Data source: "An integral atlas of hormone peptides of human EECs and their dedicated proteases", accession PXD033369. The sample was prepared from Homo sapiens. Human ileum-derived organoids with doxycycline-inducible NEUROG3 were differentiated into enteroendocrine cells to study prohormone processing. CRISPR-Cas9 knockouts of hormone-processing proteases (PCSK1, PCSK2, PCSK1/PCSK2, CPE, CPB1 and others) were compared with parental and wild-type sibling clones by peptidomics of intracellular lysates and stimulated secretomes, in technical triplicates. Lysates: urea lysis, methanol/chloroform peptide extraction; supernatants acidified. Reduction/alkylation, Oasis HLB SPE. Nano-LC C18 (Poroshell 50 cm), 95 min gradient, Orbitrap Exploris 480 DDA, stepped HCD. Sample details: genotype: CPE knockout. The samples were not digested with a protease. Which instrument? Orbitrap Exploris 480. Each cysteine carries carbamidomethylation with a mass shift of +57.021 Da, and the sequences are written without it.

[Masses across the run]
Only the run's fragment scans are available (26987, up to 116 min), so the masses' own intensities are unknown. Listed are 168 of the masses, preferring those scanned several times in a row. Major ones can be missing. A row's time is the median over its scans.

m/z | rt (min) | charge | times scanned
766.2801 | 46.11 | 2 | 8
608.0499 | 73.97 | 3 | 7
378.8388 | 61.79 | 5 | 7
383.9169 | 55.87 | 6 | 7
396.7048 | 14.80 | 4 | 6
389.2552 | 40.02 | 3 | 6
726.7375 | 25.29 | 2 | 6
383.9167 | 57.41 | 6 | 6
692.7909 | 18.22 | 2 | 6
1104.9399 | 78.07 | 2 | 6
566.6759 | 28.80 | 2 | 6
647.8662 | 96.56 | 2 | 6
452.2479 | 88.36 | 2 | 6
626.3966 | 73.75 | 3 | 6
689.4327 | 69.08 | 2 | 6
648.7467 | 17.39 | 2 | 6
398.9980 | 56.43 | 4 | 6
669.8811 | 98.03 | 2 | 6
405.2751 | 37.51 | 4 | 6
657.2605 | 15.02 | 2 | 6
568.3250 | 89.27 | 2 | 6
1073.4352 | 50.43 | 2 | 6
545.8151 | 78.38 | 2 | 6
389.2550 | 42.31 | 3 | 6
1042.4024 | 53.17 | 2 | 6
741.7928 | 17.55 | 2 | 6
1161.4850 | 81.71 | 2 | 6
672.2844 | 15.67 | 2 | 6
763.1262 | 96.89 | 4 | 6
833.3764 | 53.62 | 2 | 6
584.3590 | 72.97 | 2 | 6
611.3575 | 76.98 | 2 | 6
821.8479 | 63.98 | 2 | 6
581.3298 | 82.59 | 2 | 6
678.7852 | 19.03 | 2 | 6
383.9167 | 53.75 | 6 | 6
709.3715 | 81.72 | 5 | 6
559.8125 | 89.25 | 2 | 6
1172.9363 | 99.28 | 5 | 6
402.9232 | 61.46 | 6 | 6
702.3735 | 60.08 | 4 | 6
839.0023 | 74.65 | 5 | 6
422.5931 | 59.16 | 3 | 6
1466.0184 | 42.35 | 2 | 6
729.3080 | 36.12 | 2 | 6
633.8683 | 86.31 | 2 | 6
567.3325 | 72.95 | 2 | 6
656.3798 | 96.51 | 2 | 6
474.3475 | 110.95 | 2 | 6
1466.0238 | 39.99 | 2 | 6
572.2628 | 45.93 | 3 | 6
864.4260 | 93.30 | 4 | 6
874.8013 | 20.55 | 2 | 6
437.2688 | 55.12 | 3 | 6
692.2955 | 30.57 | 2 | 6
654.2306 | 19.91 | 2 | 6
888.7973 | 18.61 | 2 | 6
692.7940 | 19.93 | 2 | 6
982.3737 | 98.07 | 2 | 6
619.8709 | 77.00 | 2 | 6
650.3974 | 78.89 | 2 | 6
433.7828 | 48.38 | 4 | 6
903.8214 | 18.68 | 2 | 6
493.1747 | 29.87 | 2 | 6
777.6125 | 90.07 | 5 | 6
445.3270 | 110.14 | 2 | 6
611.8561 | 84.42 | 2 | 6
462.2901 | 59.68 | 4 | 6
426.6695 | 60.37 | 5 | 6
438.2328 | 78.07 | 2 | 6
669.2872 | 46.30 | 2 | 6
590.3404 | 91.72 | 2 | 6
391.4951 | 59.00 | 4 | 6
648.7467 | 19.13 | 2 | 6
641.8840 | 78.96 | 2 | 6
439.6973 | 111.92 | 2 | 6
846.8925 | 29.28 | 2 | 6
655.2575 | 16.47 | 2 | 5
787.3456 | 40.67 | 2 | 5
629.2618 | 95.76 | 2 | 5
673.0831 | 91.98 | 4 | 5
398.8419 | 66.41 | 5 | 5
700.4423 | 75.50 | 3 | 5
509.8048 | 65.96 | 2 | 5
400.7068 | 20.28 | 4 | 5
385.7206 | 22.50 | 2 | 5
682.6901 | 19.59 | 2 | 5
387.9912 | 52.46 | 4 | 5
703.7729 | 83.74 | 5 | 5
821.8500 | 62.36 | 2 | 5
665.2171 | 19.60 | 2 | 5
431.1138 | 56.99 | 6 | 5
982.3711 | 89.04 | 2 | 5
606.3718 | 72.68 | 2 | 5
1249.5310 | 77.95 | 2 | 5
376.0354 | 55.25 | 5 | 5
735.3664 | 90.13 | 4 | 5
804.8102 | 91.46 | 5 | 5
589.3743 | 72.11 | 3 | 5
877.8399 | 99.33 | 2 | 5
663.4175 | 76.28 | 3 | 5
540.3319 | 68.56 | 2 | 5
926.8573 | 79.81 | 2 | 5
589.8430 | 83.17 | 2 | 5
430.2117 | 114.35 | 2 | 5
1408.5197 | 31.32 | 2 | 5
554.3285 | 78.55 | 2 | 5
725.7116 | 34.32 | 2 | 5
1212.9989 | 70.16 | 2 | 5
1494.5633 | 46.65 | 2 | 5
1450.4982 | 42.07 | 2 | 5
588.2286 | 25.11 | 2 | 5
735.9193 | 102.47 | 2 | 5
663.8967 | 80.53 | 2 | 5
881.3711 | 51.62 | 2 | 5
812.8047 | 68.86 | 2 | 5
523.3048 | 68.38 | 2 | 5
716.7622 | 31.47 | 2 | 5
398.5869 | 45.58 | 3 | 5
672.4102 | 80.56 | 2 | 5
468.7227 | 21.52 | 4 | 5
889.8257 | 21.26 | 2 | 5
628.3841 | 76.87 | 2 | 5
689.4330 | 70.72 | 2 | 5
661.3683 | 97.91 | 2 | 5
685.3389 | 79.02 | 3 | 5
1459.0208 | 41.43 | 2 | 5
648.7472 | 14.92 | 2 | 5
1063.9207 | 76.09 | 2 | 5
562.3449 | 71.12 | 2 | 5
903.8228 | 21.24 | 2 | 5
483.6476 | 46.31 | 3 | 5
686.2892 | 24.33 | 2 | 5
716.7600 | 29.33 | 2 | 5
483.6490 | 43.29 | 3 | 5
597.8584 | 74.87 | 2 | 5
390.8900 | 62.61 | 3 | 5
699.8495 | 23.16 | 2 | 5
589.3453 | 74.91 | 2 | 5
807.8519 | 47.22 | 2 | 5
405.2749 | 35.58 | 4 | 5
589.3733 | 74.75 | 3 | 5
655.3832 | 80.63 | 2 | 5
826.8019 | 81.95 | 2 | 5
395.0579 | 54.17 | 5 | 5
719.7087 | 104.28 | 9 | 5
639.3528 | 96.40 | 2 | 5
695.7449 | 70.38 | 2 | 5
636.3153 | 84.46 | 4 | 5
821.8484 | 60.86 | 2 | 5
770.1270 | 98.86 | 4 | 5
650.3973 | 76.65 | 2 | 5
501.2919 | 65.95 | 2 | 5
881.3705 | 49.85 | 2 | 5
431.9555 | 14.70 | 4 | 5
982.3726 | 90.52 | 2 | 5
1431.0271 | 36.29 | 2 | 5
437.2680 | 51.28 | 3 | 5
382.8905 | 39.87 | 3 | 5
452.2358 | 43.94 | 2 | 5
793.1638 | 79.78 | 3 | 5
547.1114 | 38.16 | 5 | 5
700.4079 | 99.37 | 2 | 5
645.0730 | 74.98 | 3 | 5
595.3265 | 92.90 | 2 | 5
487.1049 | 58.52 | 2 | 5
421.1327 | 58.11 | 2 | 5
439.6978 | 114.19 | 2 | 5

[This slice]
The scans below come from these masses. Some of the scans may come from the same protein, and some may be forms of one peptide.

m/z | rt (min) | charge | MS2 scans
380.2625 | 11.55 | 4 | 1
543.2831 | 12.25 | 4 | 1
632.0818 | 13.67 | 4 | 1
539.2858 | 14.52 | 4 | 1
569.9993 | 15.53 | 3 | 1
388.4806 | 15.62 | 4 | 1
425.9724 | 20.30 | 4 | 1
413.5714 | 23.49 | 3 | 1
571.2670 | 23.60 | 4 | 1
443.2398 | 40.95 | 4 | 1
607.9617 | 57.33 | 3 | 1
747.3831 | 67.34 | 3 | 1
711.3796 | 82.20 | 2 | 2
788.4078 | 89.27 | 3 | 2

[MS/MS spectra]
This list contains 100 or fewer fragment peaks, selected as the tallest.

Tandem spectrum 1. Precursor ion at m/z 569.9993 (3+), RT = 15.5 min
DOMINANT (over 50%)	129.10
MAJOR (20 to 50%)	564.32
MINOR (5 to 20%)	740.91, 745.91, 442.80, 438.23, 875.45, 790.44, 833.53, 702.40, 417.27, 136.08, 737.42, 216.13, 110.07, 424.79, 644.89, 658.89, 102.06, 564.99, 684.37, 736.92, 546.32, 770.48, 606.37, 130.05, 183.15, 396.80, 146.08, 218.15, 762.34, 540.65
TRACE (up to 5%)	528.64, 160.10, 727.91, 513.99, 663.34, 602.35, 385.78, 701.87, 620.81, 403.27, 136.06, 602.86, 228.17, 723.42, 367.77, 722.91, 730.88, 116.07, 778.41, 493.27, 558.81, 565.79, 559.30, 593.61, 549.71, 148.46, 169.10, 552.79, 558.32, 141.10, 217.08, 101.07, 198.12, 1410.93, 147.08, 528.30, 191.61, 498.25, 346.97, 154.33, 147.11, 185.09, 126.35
Possible sequences:
#1 KVLKQVHPDTGISSKA, 0.99
Protein: Histone H2B type 1-C/E/F/G/I (H2BC4, P62807) (or a close relative)
Ion assignments: y2 218.15, y9 875.45, y9^2 438.23, y13^2 684.37, y14^2 740.91, y15^2 790.44, b2 228.17, b7 833.53, b7^2 417.27, b11^2 602.35, b12^2 658.89, b13^2 702.40, b14^2 745.91, y10-NH3^2 498.25, b14-H2O^2 736.92, parent-NH3^3 564.32, Imm-Q 101.07, Imm-H 110.07, b14-H2O^2 13C 737.42

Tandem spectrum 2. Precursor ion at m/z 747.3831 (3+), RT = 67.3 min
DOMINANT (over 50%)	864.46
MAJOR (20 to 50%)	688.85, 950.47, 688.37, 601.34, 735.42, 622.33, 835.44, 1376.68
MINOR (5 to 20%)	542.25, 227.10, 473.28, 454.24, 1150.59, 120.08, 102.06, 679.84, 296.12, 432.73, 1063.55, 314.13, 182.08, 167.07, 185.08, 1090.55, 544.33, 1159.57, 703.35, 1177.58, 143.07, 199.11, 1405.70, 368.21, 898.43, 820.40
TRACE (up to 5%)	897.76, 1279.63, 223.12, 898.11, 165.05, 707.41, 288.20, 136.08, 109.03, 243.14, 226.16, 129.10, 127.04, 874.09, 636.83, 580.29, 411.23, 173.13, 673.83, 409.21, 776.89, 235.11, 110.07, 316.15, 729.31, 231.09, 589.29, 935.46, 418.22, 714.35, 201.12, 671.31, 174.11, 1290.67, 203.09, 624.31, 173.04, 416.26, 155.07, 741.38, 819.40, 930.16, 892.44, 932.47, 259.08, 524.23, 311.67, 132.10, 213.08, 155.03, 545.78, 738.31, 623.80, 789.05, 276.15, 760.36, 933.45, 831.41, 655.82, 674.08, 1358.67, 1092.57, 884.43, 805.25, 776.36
Possible sequences:
#1 RAPEPALEPESLDFSGAGQRL, 0.99
Protein: Neuropeptide W (NPW, Q8N729)
Ion assignments: y1 132.10, y2 288.20, y3 416.26, y4 473.28, y6 601.34, y7 688.37, y8 835.44, y8^2 418.22, y9 950.47, y10 1063.55, y11 1150.59, y12 1279.63, y13 1376.68, y13^2 688.85, b4 454.24, b5^2 276.15, b6 622.33, b6^2 311.67, b7 735.42, b7^2 368.21, b8 864.46, b8^2 432.73, b10 1090.55, b10^2 545.78, b11 1177.58, b11^2 589.29, b12 1290.67, b13 1405.70, b13^2 703.35, b14^2 776.89, b15^2 820.40, b17^2 884.43, y9-H2O 932.47, y9-NH3 933.45, y13-H2O 1358.67, y13-H2O^2 679.84, b11-H2O 1159.57, b11-H2O^2 580.29, b12-H2O^2 636.83, parent-H2O^3 741.38, internal SL-CO 173.13, internal PE-CO 199.11, internal SL 201.12, internal PE 227.10, internal FS 235.11, internal LE 243.14, internal PES-H2O 296.12, internal PES 314.13, internal SLD 316.15, internal EPAL 411.23, internal PESLD 542.25, Imm-E 102.06, Imm-F 120.08

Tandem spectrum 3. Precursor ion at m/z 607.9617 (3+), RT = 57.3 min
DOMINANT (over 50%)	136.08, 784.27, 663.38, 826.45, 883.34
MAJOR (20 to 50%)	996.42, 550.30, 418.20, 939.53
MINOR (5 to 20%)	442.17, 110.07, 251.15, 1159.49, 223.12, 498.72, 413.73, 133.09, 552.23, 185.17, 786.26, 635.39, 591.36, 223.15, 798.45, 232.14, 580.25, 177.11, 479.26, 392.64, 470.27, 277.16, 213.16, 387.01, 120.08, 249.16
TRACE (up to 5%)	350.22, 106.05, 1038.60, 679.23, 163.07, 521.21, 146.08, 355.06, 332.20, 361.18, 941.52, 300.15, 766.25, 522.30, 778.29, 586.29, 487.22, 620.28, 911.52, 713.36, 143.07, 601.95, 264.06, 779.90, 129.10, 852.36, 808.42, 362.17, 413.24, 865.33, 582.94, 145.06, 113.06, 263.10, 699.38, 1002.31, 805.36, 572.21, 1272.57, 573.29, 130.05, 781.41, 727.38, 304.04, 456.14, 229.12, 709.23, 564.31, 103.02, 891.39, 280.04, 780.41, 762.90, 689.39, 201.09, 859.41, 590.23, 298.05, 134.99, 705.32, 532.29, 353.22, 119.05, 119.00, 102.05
Possible sequences:
#1 IVLSYSYIAM(+15.99)DTEFPG, 0.30
Protein: CCR4-NOT transcription complex subunit 8 (CNOT8, Q9UFF9), if the peptide is right
Ion assignments: y8 883.34, y9 996.42, y10 1159.49, b2 213.16, b6 663.38, b7 826.45, b8 939.53, y8-H2O 865.33, b7-H2O 808.42, a2 185.17, a8 911.52, parent-H2O^3 601.95, internal YI-CO 249.16, internal YI 277.16, Imm-E 102.05, Imm-F 120.08, Imm-Y 136.08

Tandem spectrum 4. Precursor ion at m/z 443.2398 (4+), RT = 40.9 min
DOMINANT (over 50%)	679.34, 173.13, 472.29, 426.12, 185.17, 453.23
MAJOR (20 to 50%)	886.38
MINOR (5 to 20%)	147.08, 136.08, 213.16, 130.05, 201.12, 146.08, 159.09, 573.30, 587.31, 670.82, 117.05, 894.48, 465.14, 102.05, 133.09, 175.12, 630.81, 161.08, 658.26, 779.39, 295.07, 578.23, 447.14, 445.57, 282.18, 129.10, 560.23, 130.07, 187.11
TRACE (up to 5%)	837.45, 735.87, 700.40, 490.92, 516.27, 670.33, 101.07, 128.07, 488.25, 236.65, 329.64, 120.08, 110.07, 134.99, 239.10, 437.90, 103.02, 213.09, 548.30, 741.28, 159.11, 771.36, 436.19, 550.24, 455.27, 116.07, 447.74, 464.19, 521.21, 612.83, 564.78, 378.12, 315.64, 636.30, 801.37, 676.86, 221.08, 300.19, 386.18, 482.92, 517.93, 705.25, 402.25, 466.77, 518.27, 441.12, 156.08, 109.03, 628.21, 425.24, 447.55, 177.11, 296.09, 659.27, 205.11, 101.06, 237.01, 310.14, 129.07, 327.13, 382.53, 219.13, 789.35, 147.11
Possible sequences:
#1 IVSIPDNHGHIDPSLR, 0.99
Protein: Retinoic acid receptor responder protein 1 (RARRES1, P49788)
Ion assignments: y1 175.12, y4 472.29, y4^2 236.65, y5 587.31, y6 700.40, y7 837.45, y8 894.48, y8^2 447.74, y9^2 516.27, y10^2 573.30, y10^3 382.53, y11^2 630.81, y12^2 679.34, y12^3 453.23, y13^2 735.87, y13^3 490.92, y14^2 779.39, b2 213.16, b3 300.19, y4-NH3 455.27, y10-NH3^2 564.78, y12-H2O^2 670.33, y12-NH3^2 670.82, b3-H2O 282.18, a2 185.17, internal VS-CO 159.11, internal SI-CO 173.13, internal VS 187.11, internal SI 201.12, internal PD 213.09, internal PDN 327.13, internal PDNH 464.19, internal PDNHG 521.21, Imm-H 110.07

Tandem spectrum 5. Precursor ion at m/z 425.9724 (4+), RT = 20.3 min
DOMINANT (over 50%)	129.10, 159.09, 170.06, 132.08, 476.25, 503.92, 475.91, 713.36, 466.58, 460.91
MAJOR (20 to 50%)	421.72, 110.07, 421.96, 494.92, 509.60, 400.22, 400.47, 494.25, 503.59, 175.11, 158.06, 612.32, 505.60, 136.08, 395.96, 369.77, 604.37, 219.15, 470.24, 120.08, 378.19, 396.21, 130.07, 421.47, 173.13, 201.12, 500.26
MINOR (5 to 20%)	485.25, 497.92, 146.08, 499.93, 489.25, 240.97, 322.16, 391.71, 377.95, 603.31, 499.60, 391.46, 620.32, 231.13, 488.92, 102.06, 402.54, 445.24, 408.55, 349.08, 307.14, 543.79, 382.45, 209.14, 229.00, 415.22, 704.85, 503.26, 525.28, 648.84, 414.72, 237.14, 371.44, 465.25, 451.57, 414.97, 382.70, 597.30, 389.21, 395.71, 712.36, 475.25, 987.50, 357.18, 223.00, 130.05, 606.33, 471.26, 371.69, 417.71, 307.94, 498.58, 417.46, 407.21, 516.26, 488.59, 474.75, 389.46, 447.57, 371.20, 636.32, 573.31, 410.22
Possible sequences:
#1 WYKHVASPRYHTVG, 0.99
Protein: Neuropeptide W (NPW, Q8N729)
Ion assignments: y2 175.11, y7^2 415.22, y9 987.50, y9^2 494.25, y10^2 543.79, y11^2 612.32, y11^3 408.55, y13^3 505.60, b8^2 485.25, b11^2 713.36, b11^3 475.91, b12^3 509.60, y11-H2O^2 603.31, b4-H2O 597.30, b8-H2O^2 476.25, b10-NH3^2 636.32, b11-NH3^2 704.85, a2 322.16, parent-H2O^4 421.47, parent-NH3^4 421.72, Imm-H 110.07, Imm-Y 136.08, Imm-W 159.09, parent-NH3^4 13C 421.96

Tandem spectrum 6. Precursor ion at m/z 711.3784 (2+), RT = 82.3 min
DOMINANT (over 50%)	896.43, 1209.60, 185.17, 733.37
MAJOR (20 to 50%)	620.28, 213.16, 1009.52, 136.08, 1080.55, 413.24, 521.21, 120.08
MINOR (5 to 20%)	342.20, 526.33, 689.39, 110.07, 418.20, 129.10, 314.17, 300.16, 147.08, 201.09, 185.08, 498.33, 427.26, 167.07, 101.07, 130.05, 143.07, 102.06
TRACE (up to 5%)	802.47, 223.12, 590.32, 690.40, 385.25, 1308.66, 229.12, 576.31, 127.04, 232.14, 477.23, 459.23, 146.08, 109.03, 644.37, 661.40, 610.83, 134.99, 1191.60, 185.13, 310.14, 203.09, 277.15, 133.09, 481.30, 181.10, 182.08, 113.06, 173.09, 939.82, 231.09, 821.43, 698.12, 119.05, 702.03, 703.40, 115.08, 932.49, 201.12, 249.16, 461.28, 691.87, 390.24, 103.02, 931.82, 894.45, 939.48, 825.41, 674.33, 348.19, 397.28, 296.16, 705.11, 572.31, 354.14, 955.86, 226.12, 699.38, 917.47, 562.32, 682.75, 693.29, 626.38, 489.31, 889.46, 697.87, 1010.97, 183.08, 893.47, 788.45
Possible sequences:
#1 LVEALYLVCGER, 0.99
Protein: Insulin (INS, P01308) (or a close relative)
Ion assignments: y4 521.21, y5 620.28, y6 733.37, y7 896.43, y8 1009.52, y9 1080.55, y10 1209.60, y11 1308.66, b2 213.16, b3 342.20, b4 413.24, b5 526.33, b6 689.39, b7 802.47, a2 185.17, a4 385.25, a5 498.33, internal EA-CO 173.09, internal EA-H2O 183.08, internal AL 185.13, internal EA 201.09, internal VE-CO 201.12, internal VE 229.12, internal LY-CO 249.16, internal LY 277.15, internal EAL-H2O 296.16, internal VEA 300.16, internal EAL 314.17, internal ALY 348.19, internal LYL 390.24, internal ALYL 461.28, internal EALY 477.23, internal LYLV 489.31, Imm-E 102.06, Imm-Y 136.08

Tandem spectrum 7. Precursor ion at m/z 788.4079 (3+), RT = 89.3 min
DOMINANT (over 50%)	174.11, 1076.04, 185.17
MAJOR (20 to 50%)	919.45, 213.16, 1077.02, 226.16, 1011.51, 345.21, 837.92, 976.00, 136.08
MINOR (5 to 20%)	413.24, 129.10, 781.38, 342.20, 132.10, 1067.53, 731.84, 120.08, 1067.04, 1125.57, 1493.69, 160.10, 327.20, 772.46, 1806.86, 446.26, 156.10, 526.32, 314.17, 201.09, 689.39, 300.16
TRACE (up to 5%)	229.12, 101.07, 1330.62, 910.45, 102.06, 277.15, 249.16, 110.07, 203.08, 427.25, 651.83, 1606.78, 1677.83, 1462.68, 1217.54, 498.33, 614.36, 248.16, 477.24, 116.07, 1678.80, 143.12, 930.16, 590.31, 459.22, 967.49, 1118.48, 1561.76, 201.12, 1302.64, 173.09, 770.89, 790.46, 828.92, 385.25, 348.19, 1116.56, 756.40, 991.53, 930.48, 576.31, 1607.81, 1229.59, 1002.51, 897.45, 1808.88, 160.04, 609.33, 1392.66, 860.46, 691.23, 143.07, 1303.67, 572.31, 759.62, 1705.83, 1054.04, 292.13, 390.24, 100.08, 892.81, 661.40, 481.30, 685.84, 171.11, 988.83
Relative to scan 6, the neutral mass is about 941.46 Da heavier. Shared peaks include that scan's b2, b3, b4, b5 and b6. Moved by the same mass: that scan's y4 to 1462.68 (y12 here), y5 to 1561.76 (y13 here).
Possible sequences:
#1 LVEALYLVCGERGFFYTPKT, 0.99
Protein: Insulin (INS, P01308) (or a close relative)
Ion assignments: y2 248.16, y3 345.21, y4 446.26, y5 609.33, y6 756.40, y11 1302.64, y11^2 651.83, y12 1462.68, y12^2 731.84, y13 1561.76, y13^2 781.38, y14^2 837.92, y15^2 919.45, y16^2 976.00, y17^2 1011.51, y18^2 1076.04, y19^2 1125.57, b2 213.16, b3 342.20, b4 413.24, b5 526.32, b6 689.39, y1-H2O 102.06, y2-NH3^2 116.07, y3-H2O 327.20, y14-H2O^2 828.92, y15-H2O^2 910.45, y16-NH3^2 967.49, y17-H2O^2 1002.51, y18-NH3^2 1067.53, y19-H2O^2 1116.56, a2 185.17, a4 385.25, a5 498.33, a6 661.40, internal EA-CO 173.09, internal EA 201.09, internal VE-CO 201.12, internal PK 226.16, internal VE 229.12, internal LY-CO 249.16, internal LY 277.15, internal VEA 300.16, internal EAL 314.17, internal ALY 348.19, internal LYL 390.24, internal EALY 477.24, Imm-F 120.08, Imm-Y 136.08

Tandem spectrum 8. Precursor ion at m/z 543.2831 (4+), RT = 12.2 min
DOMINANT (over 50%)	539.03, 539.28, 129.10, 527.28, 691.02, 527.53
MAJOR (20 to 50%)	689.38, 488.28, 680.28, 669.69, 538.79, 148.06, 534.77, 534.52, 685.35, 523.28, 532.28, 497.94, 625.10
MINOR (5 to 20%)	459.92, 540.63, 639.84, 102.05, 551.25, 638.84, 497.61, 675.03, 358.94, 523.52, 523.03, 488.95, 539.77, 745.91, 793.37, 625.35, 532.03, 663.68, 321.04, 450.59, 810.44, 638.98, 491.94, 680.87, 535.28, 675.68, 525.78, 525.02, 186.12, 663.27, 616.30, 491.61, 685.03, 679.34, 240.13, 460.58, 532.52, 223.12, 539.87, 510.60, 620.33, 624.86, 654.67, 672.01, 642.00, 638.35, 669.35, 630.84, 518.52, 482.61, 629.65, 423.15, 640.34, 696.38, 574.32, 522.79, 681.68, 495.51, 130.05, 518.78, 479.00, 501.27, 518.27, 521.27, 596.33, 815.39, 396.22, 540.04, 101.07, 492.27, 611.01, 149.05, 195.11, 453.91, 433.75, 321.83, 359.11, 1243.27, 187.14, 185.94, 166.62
Possible sequences:
#1 VGKEKGKYKEETIEKM(+15.99)QE, 0.99
Protein: Large ribosomal subunit protein uL24 (RPL26, P61254)
Ion assignments: y1 148.06, y3 423.15, y4 551.25, y6 793.37, y16^3 672.01, y17^3 691.02, b10^2 574.32, b11^2 638.84, b12^2 689.38, b12^3 459.92, b13^2 745.91, b13^3 497.61, b14^2 810.44, b14^3 540.63, b17^3 675.03, y1-H2O 130.05, y5-CH4SO 616.30, y5-NH3 663.27, b4-H2O 396.22, b12-NH3^2 680.87, a2 129.10, parent-CH4SO^4 527.28, parent-H2O^4 538.79, parent-NH3^4 539.03, Imm-Q 101.07, Imm-E 102.05, b13^3 13C 497.94, parent-CH4SO^4 13C 527.53, parent-NH3^4 13C 539.28

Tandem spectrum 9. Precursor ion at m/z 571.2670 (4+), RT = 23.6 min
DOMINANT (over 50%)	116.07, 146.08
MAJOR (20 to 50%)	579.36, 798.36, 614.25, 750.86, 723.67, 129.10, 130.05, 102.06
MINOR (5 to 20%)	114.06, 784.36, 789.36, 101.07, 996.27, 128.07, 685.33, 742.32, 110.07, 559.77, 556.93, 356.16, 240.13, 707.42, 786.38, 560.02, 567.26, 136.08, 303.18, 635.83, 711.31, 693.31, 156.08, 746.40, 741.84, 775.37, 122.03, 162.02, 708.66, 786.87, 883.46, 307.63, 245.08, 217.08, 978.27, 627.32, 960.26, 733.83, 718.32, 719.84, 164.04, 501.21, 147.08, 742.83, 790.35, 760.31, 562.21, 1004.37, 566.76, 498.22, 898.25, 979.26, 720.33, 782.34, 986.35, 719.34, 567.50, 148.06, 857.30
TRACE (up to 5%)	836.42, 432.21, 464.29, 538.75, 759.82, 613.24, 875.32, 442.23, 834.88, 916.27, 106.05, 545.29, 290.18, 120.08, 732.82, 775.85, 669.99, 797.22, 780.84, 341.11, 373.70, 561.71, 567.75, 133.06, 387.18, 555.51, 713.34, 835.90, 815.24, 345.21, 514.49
Possible sequences:
#1 TVEM(+15.99)HPAYTEEELRRFEE, 0.60
Protein: Nucleobindin-1 (NUCB1, Q02818), if the peptide is right
Ion assignments: y1 148.06, y11^2 750.86, y12^2 786.38, y13^2 834.88, y13^3 556.93, b5 614.25, b5^2 307.63, b6 711.31, b6^2 356.16, b7 782.34, y1-H2O 130.05, y5-NH3 719.34, y11-H2O^2 741.84, y11-NH3^2 742.32, b6-H2O 693.31, parent-H2O^4 566.76, Imm-E 102.06, Imm-H 110.07, Imm-F 120.08, Imm-Y 136.08

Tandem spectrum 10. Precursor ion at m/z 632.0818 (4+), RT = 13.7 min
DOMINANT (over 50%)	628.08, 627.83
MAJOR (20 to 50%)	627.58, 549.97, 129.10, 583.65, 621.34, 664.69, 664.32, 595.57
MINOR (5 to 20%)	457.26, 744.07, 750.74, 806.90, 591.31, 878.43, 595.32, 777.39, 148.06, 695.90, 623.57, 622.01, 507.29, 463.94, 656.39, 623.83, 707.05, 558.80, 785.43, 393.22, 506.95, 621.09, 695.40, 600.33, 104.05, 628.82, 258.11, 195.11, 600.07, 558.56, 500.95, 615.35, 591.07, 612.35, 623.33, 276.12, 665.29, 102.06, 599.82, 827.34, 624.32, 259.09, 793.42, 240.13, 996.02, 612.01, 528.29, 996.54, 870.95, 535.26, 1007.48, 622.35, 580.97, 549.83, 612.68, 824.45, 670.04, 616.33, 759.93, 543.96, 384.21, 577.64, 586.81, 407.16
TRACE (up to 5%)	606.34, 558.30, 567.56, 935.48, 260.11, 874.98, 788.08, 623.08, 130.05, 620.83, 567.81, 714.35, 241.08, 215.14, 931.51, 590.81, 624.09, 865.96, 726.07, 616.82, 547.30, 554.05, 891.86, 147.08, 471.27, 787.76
Possible sequences:
#1 SRQVGKEKGKYKEETIEKMQE, 0.99
Protein: Large ribosomal subunit protein uL24 (RPL26, P61254)
Ion assignments: y1 148.06, y2 276.12, y3 407.16, y4 535.26, y6 777.39, y7 878.43, y8 1007.48, y11^2 714.35, y13^2 806.90, y14^2 870.95, y14^3 580.97, y15^2 935.48, b4 471.27, b5 528.29, b6 656.39, b7 785.43, b7^2 393.22, b8^2 457.26, b10^2 549.83, b12^2 695.40, b12^3 463.94, b13^2 759.93, b13^3 506.95, b14^2 824.45, b14^3 549.97, b15^2 874.98, b15^3 583.65, b16^2 931.51, b16^3 621.34, b17^2 996.02, b18^3 707.05, b19^3 750.74, b20^3 793.42, y1-H2O 130.05, y2-H2O 258.11, y2-NH3 259.09, b7-H2O^2 384.21, b11-H2O^2 622.35, b15-H2O^2 865.96, parent-H2O^4 627.58, parent-NH3^4 627.83, internal TI 215.14, internal MQ 260.11, Imm-E 102.06, Imm-M 104.05, b13^3 13C 507.29, parent-NH3^4 13C 628.08, b12^2 13C 695.90

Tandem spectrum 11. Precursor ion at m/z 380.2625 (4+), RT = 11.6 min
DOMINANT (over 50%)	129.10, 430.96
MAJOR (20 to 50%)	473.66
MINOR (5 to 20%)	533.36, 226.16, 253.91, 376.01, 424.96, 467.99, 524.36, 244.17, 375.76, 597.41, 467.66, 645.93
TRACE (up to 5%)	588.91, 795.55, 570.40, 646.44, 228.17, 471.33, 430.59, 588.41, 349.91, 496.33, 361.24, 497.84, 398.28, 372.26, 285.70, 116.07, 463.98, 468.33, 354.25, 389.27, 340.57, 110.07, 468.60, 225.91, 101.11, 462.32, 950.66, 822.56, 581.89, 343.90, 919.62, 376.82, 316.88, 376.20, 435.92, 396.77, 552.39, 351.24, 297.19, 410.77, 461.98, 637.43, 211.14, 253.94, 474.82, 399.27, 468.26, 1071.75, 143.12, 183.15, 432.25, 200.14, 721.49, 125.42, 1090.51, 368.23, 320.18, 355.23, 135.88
Possible sequences:
#1 VKPKAAKPKVVKPK, 0.99
Protein: Histone H1.2 (H1-2, P16403)
Ion assignments: y2 244.17, y3 372.26, y4 471.33, y5 570.40, y5^2 285.70, y7 795.55, y7^2 398.28, y8^2 462.32, y9^2 497.84, y10^2 533.36, y11^2 597.41, y12^2 645.93, y12^3 430.96, y13^3 473.66, b2 228.17, b5 524.36, b8^2 410.77, b9^2 474.82, b9^3 316.88, b10^3 349.91, y1-H2O 129.10, y2-H2O 226.16, y3-H2O 354.25, y3-NH3 355.23, b2-NH3 211.14, parent-H2O^4 375.76, parent-NH3^4 376.01, internal KA 200.14, internal PKA 297.19, internal PKAA 368.23, internal KAAK 399.27, internal PKAAK 496.33, internal PKVVK 552.39, Imm-K 101.11

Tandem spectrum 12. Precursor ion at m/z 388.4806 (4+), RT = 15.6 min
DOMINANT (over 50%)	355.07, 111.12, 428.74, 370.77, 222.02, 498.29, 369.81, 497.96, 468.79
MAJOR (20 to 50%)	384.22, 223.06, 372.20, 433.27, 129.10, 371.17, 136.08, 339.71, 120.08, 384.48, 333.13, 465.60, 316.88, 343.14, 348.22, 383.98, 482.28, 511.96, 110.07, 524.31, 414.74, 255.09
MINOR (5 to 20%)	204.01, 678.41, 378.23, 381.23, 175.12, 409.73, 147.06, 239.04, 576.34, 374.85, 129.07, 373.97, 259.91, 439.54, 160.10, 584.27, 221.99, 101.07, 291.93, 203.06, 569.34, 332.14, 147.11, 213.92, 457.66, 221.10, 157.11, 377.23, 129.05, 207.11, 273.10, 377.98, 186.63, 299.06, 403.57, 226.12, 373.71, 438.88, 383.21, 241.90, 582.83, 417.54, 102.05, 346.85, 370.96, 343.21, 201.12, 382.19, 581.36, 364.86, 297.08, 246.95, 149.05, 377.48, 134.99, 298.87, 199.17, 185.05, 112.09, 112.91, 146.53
Possible sequences:
#1 RRSSQAGIPVRAPR, 0.99
Protein: Neuropeptide W (NPW, Q8N729)
Ion assignments: y1 175.12, y3 343.21, y6^2 348.22, y8^2 433.27, y9^2 468.79, y11^2 576.34, y13^3 465.60, b2^2 157.11, b7^2 372.20, b8^2 428.74, b11^3 403.57, y4-NH3 482.28, y5-NH3 581.36, y6-NH3 678.41, y6-NH3^2 339.71, y10-NH3^2 524.31, b3-NH3 383.21, parent-H2O^4 383.98, parent-NH3^4 384.22, Imm-Q 101.07, Imm-R-NH3 112.09, parent-NH3^4 13C 384.48

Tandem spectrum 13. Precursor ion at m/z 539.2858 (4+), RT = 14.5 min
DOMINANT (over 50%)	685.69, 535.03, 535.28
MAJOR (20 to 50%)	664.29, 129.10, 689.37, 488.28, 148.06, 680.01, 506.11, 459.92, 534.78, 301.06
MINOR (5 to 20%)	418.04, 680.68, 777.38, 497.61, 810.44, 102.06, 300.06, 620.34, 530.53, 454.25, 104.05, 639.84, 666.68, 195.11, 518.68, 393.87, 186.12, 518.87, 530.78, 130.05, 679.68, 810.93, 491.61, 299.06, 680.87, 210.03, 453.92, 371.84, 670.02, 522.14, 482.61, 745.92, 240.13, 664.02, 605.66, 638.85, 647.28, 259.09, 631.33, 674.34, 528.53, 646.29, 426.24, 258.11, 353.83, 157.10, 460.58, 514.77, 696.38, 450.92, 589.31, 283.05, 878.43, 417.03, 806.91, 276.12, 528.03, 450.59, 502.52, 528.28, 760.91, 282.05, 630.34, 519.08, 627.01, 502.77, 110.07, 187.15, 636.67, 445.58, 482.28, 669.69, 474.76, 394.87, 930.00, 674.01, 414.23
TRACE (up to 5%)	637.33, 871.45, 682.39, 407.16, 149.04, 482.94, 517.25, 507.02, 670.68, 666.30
Compared with scan 8, this peptide measures about 15.99 Da lighter. Shared peaks include that scan's b11^2, b12^2, b12^3, b13^2, b13^3, b14^2 and y1. Shifted by that mass, divided by the ion's charge: that scan's b17^3 to 669.69, y3 to 407.16, y6 to 777.38, y16^3 to 666.68, y17^3 to 685.69.
Possible sequences:
#1 VGKEKGKYKEETIEKMQE, 0.99
Protein: Large ribosomal subunit protein uL24 (RPL26, P61254)
Ion assignments: y1 148.06, y2 276.12, y3 407.16, y5 664.29, y6 777.38, y7 878.43, y13^2 806.91, y16^3 666.68, y17^3 685.69, b2 157.10, b4 414.23, b11^2 638.85, b11^3 426.24, b12^2 689.37, b12^3 459.92, b13^2 745.92, b13^3 497.61, b14^2 810.44, b16^3 627.01, b17^3 669.69, y1-H2O 130.05, y2-H2O 258.11, y2-NH3 259.09, y5-H2O 646.29, y5-NH3 647.28, b11-NH3^2 630.34, b12-NH3^2 680.87, a2 129.10, parent-H2O^4 534.78, parent-NH3^4 535.03, internal GK 186.12, Imm-E 102.06, Imm-M 104.05, parent-NH3^4 13C 535.28, b17^3 13C 670.02

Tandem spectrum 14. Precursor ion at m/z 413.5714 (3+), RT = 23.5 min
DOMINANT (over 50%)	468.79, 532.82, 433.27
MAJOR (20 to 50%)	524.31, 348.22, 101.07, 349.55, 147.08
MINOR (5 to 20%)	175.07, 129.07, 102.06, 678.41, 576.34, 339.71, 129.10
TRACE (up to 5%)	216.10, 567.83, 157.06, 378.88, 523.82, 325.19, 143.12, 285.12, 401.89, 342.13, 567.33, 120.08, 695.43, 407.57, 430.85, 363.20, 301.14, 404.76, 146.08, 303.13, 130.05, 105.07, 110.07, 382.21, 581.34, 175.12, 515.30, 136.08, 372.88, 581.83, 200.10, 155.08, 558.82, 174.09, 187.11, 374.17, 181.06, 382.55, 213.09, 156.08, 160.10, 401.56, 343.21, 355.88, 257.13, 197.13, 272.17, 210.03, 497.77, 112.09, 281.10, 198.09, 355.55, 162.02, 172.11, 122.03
Against scan 12, this peptide measures about 312.20 Da lighter. The peaks in common include that scan's y1, y3, y6^2, y8^2, y9^2 and y11^2.
Possible sequences:
#1 SSQAGIPVRAPR, 0.99
Protein: Neuropeptide W (NPW, Q8N729)
Ion assignments: y1 175.12, y2 272.17, y3 343.21, y3^2 172.11, y6 695.43, y6^2 348.22, y7^2 404.76, y8^2 433.27, y9^2 468.79, y10^2 532.82, y10^3 355.55, y11^2 576.34, b2 175.07, b3 303.13, b4 374.17, y6-NH3 678.41, y6-NH3^2 339.71, y10-NH3^2 524.31, y11-H2O^2 567.33, y11-NH3^2 567.83, b2-H2O 157.06, b3-H2O 285.12, a2 147.08, parent-H2O^3 407.57, internal AG 129.07, internal PV 197.13, internal SQ-H2O 198.09, internal QA 200.10, internal SQ 216.10, internal QAG 257.13, Imm-Q 101.07, Imm-R-NH3 112.09, y10^3 13C 355.88

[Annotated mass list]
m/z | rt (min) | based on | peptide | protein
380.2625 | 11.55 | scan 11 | VKPKAAKPKVVKPK | H1-2
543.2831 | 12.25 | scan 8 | VGKEKGKYKEETIEKM(+15.99)QE | RPL26
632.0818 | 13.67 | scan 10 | SRQVGKEKGKYKEETIEKMQE | RPL26
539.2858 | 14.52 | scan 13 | VGKEKGKYKEETIEKMQE | RPL26
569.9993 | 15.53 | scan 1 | KVLKQVHPDTGISSKA | H2BC4 (or a close relative)
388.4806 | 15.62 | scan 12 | RRSSQAGIPVRAPR | NPW
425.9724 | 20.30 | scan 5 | WYKHVASPRYHTVG | NPW
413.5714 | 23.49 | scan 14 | SSQAGIPVRAPR | NPW
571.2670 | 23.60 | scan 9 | TVEM(+15.99)HPAYTEEELRRFEE (uncertain) | NUCB1, if the peptide is right
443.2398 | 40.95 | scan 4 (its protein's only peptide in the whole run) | IVSIPDNHGHIDPSLR | RARRES1 (rests on one peptide)
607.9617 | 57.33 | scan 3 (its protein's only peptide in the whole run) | IVLSYSYIAM(+15.99)DTEFPG (only a guess) | CNOT8, if the peptide is right (rests on one peptide)
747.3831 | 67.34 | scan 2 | RAPEPALEPESLDFSGAGQRL | NPW
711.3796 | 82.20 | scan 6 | LVEALYLVCGER | INS (or a close relative)
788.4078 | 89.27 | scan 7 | LVEALYLVCGERGFFYTPKT | INS (or a close relative)

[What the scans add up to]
- Scans 2, 5, 12 and 14: 4 peptides of Neuropeptide W (NPW, Q8N729). These scans cover residues 33-46, 103-116 and 119-139 of its 165 residues.
- Scans 6 and 7: 2 peptides of Insulin (INS, P01308). These scans cover residues 35-54 of its 110 residues. Each could also come from a close relative.
- Scans 8, 10 and 13: 2 peptides of Large ribosomal subunit protein uL24 (RPL26, P61254). These scans cover residues 125-145 of its 145 residues.